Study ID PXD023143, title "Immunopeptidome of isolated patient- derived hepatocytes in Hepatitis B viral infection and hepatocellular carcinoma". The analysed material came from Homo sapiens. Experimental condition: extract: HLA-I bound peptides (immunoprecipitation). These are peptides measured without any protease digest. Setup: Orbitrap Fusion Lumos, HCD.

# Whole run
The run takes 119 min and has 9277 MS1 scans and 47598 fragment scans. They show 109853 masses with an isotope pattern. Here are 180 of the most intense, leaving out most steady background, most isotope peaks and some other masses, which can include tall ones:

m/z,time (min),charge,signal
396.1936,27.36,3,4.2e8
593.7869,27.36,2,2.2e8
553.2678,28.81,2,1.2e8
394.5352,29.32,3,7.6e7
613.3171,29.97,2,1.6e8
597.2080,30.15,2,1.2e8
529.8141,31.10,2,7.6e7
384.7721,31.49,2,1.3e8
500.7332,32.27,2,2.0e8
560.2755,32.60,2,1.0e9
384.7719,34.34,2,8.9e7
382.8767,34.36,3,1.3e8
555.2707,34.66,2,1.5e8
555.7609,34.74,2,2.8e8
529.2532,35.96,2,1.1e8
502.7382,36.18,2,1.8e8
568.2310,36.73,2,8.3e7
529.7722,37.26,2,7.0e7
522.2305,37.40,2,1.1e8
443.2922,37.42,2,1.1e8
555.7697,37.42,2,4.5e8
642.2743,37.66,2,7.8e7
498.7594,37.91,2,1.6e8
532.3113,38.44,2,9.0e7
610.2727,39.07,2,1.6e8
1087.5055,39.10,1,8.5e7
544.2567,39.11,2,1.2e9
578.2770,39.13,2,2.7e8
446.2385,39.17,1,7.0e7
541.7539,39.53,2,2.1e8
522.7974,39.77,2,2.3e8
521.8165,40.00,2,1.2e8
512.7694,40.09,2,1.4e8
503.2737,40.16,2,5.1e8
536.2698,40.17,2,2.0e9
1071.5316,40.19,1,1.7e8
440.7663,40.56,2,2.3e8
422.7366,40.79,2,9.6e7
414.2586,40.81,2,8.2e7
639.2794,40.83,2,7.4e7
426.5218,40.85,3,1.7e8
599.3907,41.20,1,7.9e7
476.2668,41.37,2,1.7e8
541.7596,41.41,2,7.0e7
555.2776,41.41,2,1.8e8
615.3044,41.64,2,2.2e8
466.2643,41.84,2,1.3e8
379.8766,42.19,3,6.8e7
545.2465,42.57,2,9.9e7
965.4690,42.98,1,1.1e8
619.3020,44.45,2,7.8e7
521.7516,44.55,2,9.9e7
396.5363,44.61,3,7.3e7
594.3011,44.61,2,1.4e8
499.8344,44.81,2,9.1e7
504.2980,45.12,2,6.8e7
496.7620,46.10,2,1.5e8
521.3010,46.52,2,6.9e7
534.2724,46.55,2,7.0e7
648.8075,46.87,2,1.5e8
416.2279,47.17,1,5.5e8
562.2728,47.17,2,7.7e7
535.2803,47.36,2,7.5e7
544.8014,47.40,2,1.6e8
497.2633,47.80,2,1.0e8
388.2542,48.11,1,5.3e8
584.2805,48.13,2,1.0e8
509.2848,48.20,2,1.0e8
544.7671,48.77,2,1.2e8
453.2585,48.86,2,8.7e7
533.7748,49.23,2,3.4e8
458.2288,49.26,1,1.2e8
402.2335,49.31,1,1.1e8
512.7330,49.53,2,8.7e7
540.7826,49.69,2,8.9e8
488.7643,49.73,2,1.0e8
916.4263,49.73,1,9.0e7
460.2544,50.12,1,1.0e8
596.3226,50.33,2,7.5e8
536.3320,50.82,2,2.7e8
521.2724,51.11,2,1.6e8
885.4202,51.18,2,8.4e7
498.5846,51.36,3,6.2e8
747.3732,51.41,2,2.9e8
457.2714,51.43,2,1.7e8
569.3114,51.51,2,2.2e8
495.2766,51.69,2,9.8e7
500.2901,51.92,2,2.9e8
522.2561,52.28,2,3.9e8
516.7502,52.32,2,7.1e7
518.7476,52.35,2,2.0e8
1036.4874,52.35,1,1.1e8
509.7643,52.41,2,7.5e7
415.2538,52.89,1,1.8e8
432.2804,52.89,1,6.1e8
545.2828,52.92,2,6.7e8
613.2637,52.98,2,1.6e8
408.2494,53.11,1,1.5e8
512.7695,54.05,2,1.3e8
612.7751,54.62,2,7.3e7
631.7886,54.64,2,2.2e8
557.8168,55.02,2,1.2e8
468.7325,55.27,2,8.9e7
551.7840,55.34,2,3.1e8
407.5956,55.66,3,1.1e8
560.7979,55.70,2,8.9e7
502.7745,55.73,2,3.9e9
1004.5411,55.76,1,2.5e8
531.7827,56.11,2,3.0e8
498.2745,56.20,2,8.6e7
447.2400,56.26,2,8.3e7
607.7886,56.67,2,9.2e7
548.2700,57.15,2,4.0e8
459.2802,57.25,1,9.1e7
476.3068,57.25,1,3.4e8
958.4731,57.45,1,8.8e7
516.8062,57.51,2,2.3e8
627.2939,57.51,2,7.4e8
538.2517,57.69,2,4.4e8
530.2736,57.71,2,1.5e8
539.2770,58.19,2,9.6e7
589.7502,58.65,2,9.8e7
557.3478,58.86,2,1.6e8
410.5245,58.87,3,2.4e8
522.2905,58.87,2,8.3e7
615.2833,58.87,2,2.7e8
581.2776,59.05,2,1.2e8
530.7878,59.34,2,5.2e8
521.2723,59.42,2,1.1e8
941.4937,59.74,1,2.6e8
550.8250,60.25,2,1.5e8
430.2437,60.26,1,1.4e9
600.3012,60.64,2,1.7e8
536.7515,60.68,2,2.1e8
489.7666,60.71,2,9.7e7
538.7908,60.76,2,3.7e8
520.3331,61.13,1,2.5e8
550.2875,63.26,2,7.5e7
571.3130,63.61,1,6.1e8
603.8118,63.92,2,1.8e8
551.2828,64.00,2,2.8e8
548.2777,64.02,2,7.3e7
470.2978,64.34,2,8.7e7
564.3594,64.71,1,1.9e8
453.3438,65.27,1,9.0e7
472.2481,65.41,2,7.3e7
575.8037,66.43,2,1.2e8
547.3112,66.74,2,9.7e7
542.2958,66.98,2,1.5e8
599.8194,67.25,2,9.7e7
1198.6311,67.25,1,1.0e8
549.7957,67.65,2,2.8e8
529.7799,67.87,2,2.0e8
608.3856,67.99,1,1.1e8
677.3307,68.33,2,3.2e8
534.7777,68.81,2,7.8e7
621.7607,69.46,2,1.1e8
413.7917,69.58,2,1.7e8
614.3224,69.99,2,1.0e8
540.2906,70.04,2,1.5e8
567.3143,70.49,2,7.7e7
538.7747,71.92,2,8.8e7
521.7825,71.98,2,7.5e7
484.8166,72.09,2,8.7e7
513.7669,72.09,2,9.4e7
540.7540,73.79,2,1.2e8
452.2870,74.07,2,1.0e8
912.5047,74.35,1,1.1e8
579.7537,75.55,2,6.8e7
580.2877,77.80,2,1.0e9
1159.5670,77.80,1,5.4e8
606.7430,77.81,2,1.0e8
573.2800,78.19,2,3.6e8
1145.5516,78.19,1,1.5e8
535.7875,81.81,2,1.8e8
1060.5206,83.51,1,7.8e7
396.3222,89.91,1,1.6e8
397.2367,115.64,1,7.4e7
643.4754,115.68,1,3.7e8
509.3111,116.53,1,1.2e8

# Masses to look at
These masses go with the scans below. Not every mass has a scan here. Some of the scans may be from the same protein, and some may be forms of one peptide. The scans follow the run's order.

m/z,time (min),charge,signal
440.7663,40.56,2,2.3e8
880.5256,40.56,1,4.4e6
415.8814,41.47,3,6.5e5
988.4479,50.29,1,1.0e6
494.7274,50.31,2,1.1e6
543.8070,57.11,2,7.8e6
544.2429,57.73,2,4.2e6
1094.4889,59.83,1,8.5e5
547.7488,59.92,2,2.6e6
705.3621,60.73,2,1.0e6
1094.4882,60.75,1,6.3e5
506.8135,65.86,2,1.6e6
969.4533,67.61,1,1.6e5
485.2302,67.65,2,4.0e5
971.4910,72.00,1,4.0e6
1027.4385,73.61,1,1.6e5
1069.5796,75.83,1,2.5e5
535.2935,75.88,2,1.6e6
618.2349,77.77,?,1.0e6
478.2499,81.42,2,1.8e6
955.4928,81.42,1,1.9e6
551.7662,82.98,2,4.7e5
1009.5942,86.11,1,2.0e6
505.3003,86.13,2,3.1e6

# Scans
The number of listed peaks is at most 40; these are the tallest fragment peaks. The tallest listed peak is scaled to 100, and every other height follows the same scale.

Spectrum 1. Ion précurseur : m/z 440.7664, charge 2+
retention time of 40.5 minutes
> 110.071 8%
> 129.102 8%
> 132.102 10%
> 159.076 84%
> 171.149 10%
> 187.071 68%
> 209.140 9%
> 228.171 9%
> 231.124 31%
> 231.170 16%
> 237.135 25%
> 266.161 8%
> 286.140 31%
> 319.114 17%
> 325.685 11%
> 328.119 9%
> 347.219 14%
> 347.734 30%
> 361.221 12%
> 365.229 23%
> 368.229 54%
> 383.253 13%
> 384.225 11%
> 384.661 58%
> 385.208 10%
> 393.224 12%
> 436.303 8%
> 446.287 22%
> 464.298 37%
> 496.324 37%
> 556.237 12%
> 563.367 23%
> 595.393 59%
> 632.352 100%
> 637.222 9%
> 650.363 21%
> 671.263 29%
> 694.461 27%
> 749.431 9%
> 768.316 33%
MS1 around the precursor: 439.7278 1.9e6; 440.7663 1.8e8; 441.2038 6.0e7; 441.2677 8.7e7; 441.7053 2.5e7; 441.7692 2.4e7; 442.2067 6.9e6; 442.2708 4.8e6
Peptide call: DAVVKHVL (prob. 0.99)
Source protein: Coatomer subunit alpha (COPA, P53621)
Explained peaks: Imm-H = 110.07 | y1 = 132.10 | a2 = 159.08 | b2 = 187.07 | internal HV-28 = 209.14 | internal VK = 228.17 | y2 = 231.17 | internal HV = 237.14 | internal KH = 266.16 | b3 = 286.14 | b6^2 = 325.69 | y6^2 = 347.73 | internal VKH = 365.23 | y3 = 368.23 | y7^2 = 383.25 | b4 = 385.21 | internal VVKH = 464.30 | y4 = 496.32 | y5 = 595.39 | b6-18 = 632.35 | b6 = 650.36 | y6 = 694.46 | b7 = 749.43

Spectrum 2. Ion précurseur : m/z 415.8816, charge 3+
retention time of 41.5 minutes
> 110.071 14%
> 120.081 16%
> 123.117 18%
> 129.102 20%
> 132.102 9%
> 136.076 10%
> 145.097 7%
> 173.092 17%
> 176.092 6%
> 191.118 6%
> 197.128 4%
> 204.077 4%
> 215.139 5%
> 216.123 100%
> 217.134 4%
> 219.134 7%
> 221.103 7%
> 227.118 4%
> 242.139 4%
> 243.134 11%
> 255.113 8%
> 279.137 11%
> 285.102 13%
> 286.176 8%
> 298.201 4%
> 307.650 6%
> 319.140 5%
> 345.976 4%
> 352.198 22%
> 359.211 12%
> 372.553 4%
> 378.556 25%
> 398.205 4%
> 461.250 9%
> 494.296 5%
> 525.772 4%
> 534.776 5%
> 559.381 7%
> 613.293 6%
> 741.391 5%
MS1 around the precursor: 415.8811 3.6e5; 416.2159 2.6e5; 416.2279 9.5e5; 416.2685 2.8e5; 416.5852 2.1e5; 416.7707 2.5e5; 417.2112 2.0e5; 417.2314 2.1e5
Peptide call: M[+15.9949]PFIKSQHEL (prob. 0.90)
Source protein: Protein zwilch homolog (ZWILCH, Q9H900)
Explained peaks: Imm-H = 110.07 | Imm-F = 120.08 | y1 = 132.10 | y2-18 = 243.13 | y3 = 398.21 | y5 = 613.29 | y6 = 741.39

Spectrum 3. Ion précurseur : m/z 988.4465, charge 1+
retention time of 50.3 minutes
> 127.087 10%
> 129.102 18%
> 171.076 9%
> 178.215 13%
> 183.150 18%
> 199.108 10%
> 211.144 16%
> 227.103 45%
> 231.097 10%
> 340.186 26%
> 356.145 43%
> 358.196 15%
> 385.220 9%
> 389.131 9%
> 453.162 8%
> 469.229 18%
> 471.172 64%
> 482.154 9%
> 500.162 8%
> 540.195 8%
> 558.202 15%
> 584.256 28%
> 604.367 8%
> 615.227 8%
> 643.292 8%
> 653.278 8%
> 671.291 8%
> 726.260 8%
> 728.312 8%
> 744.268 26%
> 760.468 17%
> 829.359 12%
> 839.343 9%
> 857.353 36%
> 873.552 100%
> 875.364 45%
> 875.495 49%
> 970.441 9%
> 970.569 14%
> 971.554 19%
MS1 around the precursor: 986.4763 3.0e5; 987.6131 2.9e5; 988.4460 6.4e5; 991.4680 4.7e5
Peptide call: LPEEDSGEL (prob. 0.99)
Source protein: Serine-threonine kinase receptor-associated protein (STRAP, Q9Y3F4)
Explained peaks: a2 = 183.15 | b2 = 211.14 | b3 = 340.19 | internal PEE = 356.15 | internal EDSG = 389.13 | b4 = 469.23 | internal PEED = 471.17 | internal PEEDS = 558.20 | b5 = 584.26 | internal PEEDSG = 615.23 | a6 = 643.29 | b6-18 = 653.28 | b6 = 671.29 | b7 = 728.31 | a8 = 829.36 | b8-18 = 839.34 | b8 = 857.35 | y8 = 875.36 | parent-18 = 970.44

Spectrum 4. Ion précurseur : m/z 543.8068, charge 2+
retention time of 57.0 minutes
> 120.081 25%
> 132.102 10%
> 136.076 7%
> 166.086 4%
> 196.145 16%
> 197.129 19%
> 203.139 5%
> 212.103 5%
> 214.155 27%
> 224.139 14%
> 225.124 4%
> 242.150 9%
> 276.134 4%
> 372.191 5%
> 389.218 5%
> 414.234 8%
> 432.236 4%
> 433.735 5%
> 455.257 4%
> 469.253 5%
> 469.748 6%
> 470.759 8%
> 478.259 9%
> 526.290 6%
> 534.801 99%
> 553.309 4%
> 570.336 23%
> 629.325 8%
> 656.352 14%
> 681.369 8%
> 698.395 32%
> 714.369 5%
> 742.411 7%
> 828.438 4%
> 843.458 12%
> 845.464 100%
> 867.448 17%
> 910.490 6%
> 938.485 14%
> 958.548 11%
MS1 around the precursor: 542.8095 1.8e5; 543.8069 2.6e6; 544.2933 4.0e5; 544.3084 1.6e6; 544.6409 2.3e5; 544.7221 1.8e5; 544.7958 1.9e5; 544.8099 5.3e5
Peptide call: QLFQRPNAL (prob. 0.99)
Source protein: Pumilio homolog 1 (PUM1, Q14671)
Explained peaks: Imm-F = 120.08 | y1 = 132.10 | y2 = 203.14 | internal PN = 212.10 | a2 = 214.16 | b2-18 = 224.14 | b2-17 = 225.12 | b2 = 242.15 | internal FQ = 276.13 | b3-17 = 372.19 | b3 = 389.22 | y4 = 414.23 | internal FQR = 432.24 | b7-18^2 = 433.74 | b8-18^2 = 469.25 | b8-17^2 = 469.75 | b8^2 = 478.26 | parent-18^2 = 534.80 | y5-17 = 553.31 | y5 = 570.34 | b5-17 = 656.35 | y6-17 = 681.37 | y6 = 698.40 | y7-17 = 828.44 | y7 = 845.46 | b7-17 = 867.45 | b8-17 = 938.49 | y8 = 958.55

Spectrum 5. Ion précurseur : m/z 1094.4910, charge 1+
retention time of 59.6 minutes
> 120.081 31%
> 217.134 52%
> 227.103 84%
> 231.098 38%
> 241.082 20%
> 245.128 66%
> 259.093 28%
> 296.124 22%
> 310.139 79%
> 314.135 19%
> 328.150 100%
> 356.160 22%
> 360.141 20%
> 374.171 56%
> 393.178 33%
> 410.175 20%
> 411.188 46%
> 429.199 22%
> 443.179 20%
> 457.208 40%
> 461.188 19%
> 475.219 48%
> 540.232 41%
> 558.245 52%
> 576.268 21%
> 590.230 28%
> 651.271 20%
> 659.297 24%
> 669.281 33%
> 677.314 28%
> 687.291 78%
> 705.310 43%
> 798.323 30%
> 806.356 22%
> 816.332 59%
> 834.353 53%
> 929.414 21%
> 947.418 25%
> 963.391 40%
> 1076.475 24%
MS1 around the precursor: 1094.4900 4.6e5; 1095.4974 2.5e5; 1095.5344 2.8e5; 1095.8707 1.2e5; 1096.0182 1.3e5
Peptide call: FPETTEEEL (prob. 0.99)
Source protein: Serine-threonine kinase receptor-associated protein (STRAP, Q9Y3F4)
Explained peaks: Imm-F = 120.08 | a2 = 217.13 | internal PE = 227.10 | internal ET = 231.10 | internal EE-18 = 241.08 | b2 = 245.13 | internal EE = 259.09 | internal PET-18 = 310.14 | internal PET = 328.15 | internal TEE = 360.14 | b3 = 374.17 | internal PETT = 429.20 | b4-18 = 457.21 | internal ETTE = 461.19 | b4 = 475.22 | b5 = 576.27 | a6 = 677.31 | b6-18 = 687.29 | b6 = 705.31 | a7 = 806.36 | b7 = 834.35 | y8-18 = 929.41 | y8 = 947.42 | b8 = 963.39 | parent-18 = 1076.48

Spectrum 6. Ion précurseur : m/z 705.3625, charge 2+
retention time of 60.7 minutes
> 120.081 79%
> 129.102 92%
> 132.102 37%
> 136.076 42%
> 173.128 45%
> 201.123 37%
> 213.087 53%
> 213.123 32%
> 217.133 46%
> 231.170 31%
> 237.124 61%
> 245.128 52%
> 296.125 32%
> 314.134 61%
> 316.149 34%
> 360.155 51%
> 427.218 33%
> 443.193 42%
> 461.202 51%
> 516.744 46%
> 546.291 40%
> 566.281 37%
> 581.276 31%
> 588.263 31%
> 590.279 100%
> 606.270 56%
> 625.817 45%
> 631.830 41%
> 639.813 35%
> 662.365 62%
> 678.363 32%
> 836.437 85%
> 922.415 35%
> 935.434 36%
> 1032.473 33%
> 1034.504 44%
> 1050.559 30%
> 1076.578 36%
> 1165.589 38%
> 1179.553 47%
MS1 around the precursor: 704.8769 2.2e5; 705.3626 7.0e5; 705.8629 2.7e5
Peptide call: FPDTISSSSKEVL (prob. 0.99)
Source protein: DnaJ homolog subfamily B member 4 (DNAJB4, Q9UDY4)
Explained peaks: Imm-F = 120.08 | y1 = 132.10 | internal IS-28 = 173.13 | internal IS = 201.12 | internal PD = 213.09 | a2 = 217.13 | y2 = 231.17 | b2 = 245.13 | internal PDT-18 = 296.13 | internal PDT = 314.13 | b3 = 360.16 | internal PDTI = 427.22 | b4-18 = 443.19 | b4 = 461.20 | b11-18^2 = 581.28 | b11^2 = 590.28 | y12^2 = 631.83 | b12^2 = 639.81 | y6 = 662.37 | y8 = 836.44 | b9 = 922.42 | y10 = 1050.56 | y11 = 1165.59 | b11 = 1179.55

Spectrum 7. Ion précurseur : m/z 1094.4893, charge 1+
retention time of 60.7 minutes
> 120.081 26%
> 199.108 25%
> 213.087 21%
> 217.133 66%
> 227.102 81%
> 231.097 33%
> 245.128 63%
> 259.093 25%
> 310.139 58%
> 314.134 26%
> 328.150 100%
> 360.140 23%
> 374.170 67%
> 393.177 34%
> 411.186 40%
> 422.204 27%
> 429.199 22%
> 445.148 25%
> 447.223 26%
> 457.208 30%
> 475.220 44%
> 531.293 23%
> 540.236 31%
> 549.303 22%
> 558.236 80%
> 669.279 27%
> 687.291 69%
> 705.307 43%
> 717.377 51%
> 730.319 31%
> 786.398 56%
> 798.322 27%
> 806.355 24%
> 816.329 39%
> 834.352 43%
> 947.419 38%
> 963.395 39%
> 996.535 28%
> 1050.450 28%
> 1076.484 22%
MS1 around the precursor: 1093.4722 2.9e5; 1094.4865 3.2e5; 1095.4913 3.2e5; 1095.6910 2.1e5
The same precursor as scan 5. Recurring here: that scan's b2, b3, b4, b6, b7, b8 and y8.
Peptide call: FPETTEEEL (prob. 0.99)
Source protein: Serine-threonine kinase receptor-associated protein (STRAP, Q9Y3F4)
Explained peaks: Imm-F = 120.08 | a2 = 217.13 | b2 = 245.13 | internal PET-18 = 310.14 | internal PET = 328.15 | internal TEE = 360.14 | b3 = 374.17 | internal PETT = 429.20 | a4 = 447.22 | b4-18 = 457.21 | b4 = 475.22 | internal PETTE = 558.24 | b6-18 = 687.29 | b6 = 705.31 | a7 = 806.36 | b7-18 = 816.33 | b7 = 834.35 | y8 = 947.42 | b8 = 963.40 | parent-18 = 1076.48

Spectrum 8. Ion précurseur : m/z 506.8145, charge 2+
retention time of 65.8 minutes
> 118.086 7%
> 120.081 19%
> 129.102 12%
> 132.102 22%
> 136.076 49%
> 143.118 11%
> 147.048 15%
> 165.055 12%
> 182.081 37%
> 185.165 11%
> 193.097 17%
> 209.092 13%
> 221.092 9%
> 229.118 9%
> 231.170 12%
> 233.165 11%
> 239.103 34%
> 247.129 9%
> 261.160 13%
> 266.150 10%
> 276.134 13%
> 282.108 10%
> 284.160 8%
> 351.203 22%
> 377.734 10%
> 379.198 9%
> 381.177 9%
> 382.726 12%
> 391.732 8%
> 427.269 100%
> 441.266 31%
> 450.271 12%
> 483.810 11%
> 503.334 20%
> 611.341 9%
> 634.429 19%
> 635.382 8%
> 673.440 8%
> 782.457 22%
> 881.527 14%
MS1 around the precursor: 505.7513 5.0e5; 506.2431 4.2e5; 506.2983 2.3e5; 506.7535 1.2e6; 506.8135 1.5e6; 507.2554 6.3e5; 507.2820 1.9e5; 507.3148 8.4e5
Peptide call: [-17.0265]-QPAVKKFVL (prob. 0.80); else none of these (prob. 0.20)
Source protein: Tyrosine-protein phosphatase non-receptor type 23 (PTPN23, Q9H3S7), if the peptide is right
Explained peaks: Imm-F = 120.08 | y1 = 132.10 | b2 = 209.09 | y2 = 231.17 | a4 = 351.20 | b4 = 379.20 | b7-18^2 = 382.73 | b7^2 = 391.73 | b8^2 = 441.27 | internal VKKF = 503.33 | y5 = 634.43 | b6 = 635.38 | b7 = 782.46 | b8 = 881.53

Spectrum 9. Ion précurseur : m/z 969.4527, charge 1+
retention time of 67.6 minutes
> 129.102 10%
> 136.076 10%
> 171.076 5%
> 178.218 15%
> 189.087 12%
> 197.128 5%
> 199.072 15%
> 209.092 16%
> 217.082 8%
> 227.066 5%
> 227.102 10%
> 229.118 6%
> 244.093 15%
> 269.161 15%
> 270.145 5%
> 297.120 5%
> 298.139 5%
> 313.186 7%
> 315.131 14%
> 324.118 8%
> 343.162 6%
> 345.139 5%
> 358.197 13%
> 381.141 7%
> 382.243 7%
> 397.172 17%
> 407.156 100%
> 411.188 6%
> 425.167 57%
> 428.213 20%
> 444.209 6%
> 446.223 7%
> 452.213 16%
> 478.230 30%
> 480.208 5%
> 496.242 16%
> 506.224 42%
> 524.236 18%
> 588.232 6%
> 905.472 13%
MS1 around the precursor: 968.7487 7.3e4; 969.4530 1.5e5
Peptide call: [-17.0265]-QPDTVQDAL (prob. 0.99)
Source protein: Tyrosine-protein phosphatase non-receptor type 23 (PTPN23, Q9H3S7)
Explained peaks: internal DT-28 = 189.09 | internal DT-18 = 199.07 | b2 = 209.09 | internal DT = 217.08 | internal QD = 244.09 | internal QDA = 315.13 | b3 = 324.12 | internal VQD = 343.16 | a4 = 397.17 | b4-18 = 407.16 | b4 = 425.17 | y4-18 = 428.21 | internal DTVQ = 444.21 | y4 = 446.22 | a5 = 496.24 | b5-18 = 506.22 | b5 = 524.24

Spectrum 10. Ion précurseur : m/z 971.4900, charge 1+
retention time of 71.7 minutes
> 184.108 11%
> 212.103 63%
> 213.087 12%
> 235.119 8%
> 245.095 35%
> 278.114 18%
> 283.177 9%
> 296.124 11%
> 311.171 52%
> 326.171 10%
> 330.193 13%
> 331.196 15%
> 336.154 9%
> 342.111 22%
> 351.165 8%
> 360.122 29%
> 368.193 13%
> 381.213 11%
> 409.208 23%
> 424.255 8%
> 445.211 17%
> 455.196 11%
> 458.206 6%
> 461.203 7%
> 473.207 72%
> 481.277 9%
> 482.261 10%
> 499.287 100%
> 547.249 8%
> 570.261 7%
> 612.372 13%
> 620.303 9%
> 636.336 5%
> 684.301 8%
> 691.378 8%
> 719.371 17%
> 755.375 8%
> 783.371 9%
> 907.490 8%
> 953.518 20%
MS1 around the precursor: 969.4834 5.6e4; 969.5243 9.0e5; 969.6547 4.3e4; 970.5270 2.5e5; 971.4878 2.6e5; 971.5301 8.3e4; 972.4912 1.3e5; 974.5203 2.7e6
Peptide call: M[+15.9949]PDLPNVGL (prob. 0.99)
Source protein: Elongator complex protein 3 (ELP3, Q9H9T3)
Explained peaks: internal PN-28 = 184.11 | internal PN = 212.10 | internal PD = 213.09 | b2 = 245.10 | b3-64 = 296.12 | internal PNV = 311.17 | internal PDL = 326.17 | b3 = 360.12 | internal PNVG = 368.19 | b4-64 = 409.21 | internal LPNV = 424.26 | a4 = 445.21 | b4-18 = 455.20 | b4 = 473.21 | y5-17 = 482.26 | y5 = 499.29 | b5 = 570.26 | y6 = 612.37 | b6-64 = 620.30 | internal PDLPNV = 636.34 | b6 = 684.30 | b7-64 = 719.37 | a7 = 755.38 | b7 = 783.37 | parent-64 = 907.49

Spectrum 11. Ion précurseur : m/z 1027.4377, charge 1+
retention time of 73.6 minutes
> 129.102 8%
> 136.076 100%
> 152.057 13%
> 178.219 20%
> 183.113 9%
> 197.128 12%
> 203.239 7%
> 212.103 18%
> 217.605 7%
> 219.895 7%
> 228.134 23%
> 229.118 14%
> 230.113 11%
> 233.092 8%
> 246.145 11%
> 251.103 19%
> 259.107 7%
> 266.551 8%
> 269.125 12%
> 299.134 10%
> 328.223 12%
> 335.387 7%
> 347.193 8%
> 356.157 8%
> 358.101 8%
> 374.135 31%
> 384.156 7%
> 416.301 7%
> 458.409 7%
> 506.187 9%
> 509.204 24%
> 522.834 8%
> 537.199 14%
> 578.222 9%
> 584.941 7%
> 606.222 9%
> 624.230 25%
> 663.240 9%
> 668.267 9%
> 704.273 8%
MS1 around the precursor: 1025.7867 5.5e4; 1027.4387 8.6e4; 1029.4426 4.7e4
Peptide call: [-17.0265]-QFDYSGTQV (prob. 0.99)
Source protein: Pumilio homolog 1 (PUM1, Q14671)
Explained peaks: Imm-Y = 136.08 | y2-18 = 228.13 | y2 = 246.15 | b2 = 259.11 | y3 = 347.19 | b3 = 374.14 | a4 = 509.20 | b4 = 537.20 | b5-18 = 606.22 | b5 = 624.23 | b6-18 = 663.24

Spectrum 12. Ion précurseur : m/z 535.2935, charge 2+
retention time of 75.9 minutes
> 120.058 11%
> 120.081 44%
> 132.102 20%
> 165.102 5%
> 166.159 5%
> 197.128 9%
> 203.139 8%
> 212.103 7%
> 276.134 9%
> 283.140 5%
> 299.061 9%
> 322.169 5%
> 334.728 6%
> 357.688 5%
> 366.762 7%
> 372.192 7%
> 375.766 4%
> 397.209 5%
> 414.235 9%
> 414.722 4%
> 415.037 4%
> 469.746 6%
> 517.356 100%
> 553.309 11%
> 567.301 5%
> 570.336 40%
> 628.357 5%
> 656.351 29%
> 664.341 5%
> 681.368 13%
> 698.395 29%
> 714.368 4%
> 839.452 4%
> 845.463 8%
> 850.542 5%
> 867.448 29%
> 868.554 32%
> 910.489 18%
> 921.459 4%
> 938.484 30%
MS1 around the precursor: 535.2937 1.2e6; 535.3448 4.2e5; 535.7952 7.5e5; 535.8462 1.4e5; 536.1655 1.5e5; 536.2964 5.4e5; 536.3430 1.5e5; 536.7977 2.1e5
Compared with scan 4, this peptide measures about 17.03 Da lighter. Recurring here: scan 4's y1, y2, y4, y5, y6 and y7. Moved by the same mass, divided by the ion's charge: that scan's b3 to 372.19, b8^2 to 469.75.
Peptide call: [-17.0265]-QLFQRPNAL (prob. 0.99)
Source protein: Pumilio homolog 1 (PUM1, Q14671)
Explained peaks: Imm-F = 120.08 | y1 = 132.10 | a2 = 197.13 | y2 = 203.14 | internal PN = 212.10 | internal FQ = 276.13 | internal PNA = 283.14 | b3 = 372.19 | y4-17 = 397.21 | y4 = 414.24 | y7-17^2 = 414.72 | b8^2 = 469.75 | y5-17 = 553.31 | y5 = 570.34 | a5 = 628.36 | b5 = 656.35 | y6-17 = 681.37 | y6 = 698.40 | a7 = 839.45 | y7 = 845.46 | b7 = 867.45 | a8 = 910.49 | b8-17 = 921.46 | b8 = 938.48

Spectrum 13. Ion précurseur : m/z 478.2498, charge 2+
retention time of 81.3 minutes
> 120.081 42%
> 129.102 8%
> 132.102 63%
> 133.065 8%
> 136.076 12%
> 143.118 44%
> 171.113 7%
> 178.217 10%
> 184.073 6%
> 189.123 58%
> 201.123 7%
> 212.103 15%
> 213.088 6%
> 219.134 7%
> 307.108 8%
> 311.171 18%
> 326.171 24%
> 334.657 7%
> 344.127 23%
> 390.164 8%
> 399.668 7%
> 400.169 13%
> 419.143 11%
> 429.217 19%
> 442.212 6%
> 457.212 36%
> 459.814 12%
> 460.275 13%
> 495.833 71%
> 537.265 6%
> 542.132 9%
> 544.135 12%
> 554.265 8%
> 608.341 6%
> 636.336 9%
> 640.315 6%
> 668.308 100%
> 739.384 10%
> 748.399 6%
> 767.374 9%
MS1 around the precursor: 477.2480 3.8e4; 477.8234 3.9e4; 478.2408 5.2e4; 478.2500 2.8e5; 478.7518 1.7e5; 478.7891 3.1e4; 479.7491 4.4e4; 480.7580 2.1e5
Relative to scan 10, this peptide measures about 16.00 Da lighter. Shifted by that mass: scan 10's b3 to 344.13, b4 to 457.21, b5 to 554.27, b6 to 668.31, b7 to 767.37.
Peptide call: MPDLPNVGL (prob. 0.99)
Source protein: Elongator complex protein 3 (ELP3, Q9H9T3)
Explained peaks: y1 = 132.10 | y2-18 = 171.11 | y2 = 189.12 | internal PNV = 311.17 | internal PDL = 326.17 | b3 = 344.13 | a4 = 429.22 | b4 = 457.21 | internal PDLPN = 537.27 | b5 = 554.27 | internal PDLPNV = 636.34 | a6 = 640.32 | b6 = 668.31 | a7 = 739.38 | b7 = 767.37

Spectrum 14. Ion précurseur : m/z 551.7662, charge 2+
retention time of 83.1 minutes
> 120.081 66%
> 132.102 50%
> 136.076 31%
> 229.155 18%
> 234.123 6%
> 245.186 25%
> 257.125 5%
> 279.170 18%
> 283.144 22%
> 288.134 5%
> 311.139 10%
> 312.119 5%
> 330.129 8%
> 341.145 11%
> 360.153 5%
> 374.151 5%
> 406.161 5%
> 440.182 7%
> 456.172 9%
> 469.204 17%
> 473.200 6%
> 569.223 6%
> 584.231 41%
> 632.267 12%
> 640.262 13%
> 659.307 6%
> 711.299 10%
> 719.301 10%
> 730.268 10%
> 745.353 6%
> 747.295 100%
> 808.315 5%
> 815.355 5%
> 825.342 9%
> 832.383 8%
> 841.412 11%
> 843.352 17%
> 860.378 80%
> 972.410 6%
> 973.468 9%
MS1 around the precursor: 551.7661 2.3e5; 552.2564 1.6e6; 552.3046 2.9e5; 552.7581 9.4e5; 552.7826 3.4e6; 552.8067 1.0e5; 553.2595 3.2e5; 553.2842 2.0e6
Peptide call: M[+15.9949]PLDTNWPL (prob. 0.90)
Source protein: Coatomer subunit alpha (COPA, P53621)
Explained peaks: y1 = 132.10 | y2 = 229.16 | b4 = 473.20 | y6 = 745.35 | y7-17 = 841.41

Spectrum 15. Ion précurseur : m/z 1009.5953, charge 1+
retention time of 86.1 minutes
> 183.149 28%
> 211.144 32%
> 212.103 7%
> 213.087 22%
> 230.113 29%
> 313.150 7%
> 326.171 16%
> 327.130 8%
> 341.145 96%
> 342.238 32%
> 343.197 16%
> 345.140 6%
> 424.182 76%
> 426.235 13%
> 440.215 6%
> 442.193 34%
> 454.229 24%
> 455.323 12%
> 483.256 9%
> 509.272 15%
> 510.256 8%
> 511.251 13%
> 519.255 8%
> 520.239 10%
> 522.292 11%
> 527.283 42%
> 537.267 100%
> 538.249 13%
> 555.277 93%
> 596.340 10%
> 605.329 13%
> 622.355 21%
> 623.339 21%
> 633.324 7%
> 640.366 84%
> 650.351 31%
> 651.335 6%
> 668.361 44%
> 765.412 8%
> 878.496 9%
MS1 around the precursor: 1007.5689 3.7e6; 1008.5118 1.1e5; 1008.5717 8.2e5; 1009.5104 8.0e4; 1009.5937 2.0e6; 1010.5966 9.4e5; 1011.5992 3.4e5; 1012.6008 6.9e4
Peptide call: LPDQTLPIL (prob. 0.99)
Source protein: Pumilio homolog 1 (PUM1, Q14671)
Explained peaks: a2 = 183.15 | b2 = 211.14 | internal QT-18 = 212.10 | internal PD = 213.09 | internal QT = 230.11 | b3 = 326.17 | internal DQT-18 = 327.13 | internal PDQ = 341.15 | y3 = 342.24 | internal QTL = 343.20 | internal DQT = 345.14 | a4 = 426.24 | internal PDQT = 442.19 | b4 = 454.23 | y4 = 455.32 | a5 = 527.28 | b5-18 = 537.27 | b5-17 = 538.25 | b5 = 555.28 | a6 = 640.37 | b6-18 = 650.35 | b6-17 = 651.34 | b6 = 668.36 | b7 = 765.41 | b8 = 878.50

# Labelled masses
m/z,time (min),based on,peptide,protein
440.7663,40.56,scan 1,DAVVKHVL,COPA
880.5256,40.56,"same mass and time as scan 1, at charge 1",DAVVKHVL,COPA
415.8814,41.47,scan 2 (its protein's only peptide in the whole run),M[+15.9949]PFIKSQHEL,ZWILCH (rests on one peptide)
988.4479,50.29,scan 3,LPEEDSGEL,STRAP
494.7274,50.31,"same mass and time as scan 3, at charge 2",LPEEDSGEL,STRAP
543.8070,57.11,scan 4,QLFQRPNAL,PUM1
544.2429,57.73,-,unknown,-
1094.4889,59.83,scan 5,FPETTEEEL,STRAP
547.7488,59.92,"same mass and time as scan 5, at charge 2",FPETTEEEL,STRAP
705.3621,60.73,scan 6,FPDTISSSSKEVL,DNAJB4
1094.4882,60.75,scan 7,FPETTEEEL,STRAP
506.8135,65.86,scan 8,[-17.0265]-QPAVKKFVL (uncertain),"PTPN23, if the peptide is right"
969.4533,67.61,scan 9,[-17.0265]-QPDTVQDAL,PTPN23
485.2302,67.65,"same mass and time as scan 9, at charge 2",[-17.0265]-QPDTVQDAL,PTPN23
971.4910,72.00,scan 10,M[+15.9949]PDLPNVGL,ELP3
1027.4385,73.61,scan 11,[-17.0265]-QFDYSGTQV,PUM1
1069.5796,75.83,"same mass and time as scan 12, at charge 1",[-17.0265]-QLFQRPNAL,PUM1
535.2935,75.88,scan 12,[-17.0265]-QLFQRPNAL,PUM1
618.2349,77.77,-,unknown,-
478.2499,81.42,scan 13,MPDLPNVGL,ELP3
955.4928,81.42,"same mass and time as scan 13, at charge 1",MPDLPNVGL,ELP3
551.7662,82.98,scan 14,M[+15.9949]PLDTNWPL,COPA
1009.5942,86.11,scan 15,LPDQTLPIL,PUM1
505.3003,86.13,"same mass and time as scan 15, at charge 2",LPDQTLPIL,PUM1

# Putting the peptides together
- Scans 1 and 14: 2 peptides of Coatomer subunit alpha (COPA, P53621). These scans cover residues 194-201 and 802-810 of its 1224 residues.
- Scans 3, 5 and 7: 2 peptides of Serine-threonine kinase receptor-associated protein (STRAP, Q9Y3F4). These scans cover residues 307-315 and 322-330 of its 350 residues.
- Scans 4, 11, 12 and 15: 3 peptides of Pumilio homolog 1 (PUM1, Q14671). These scans cover residues 359-367, 386-394 and 1018-1026 of its 1186 residues.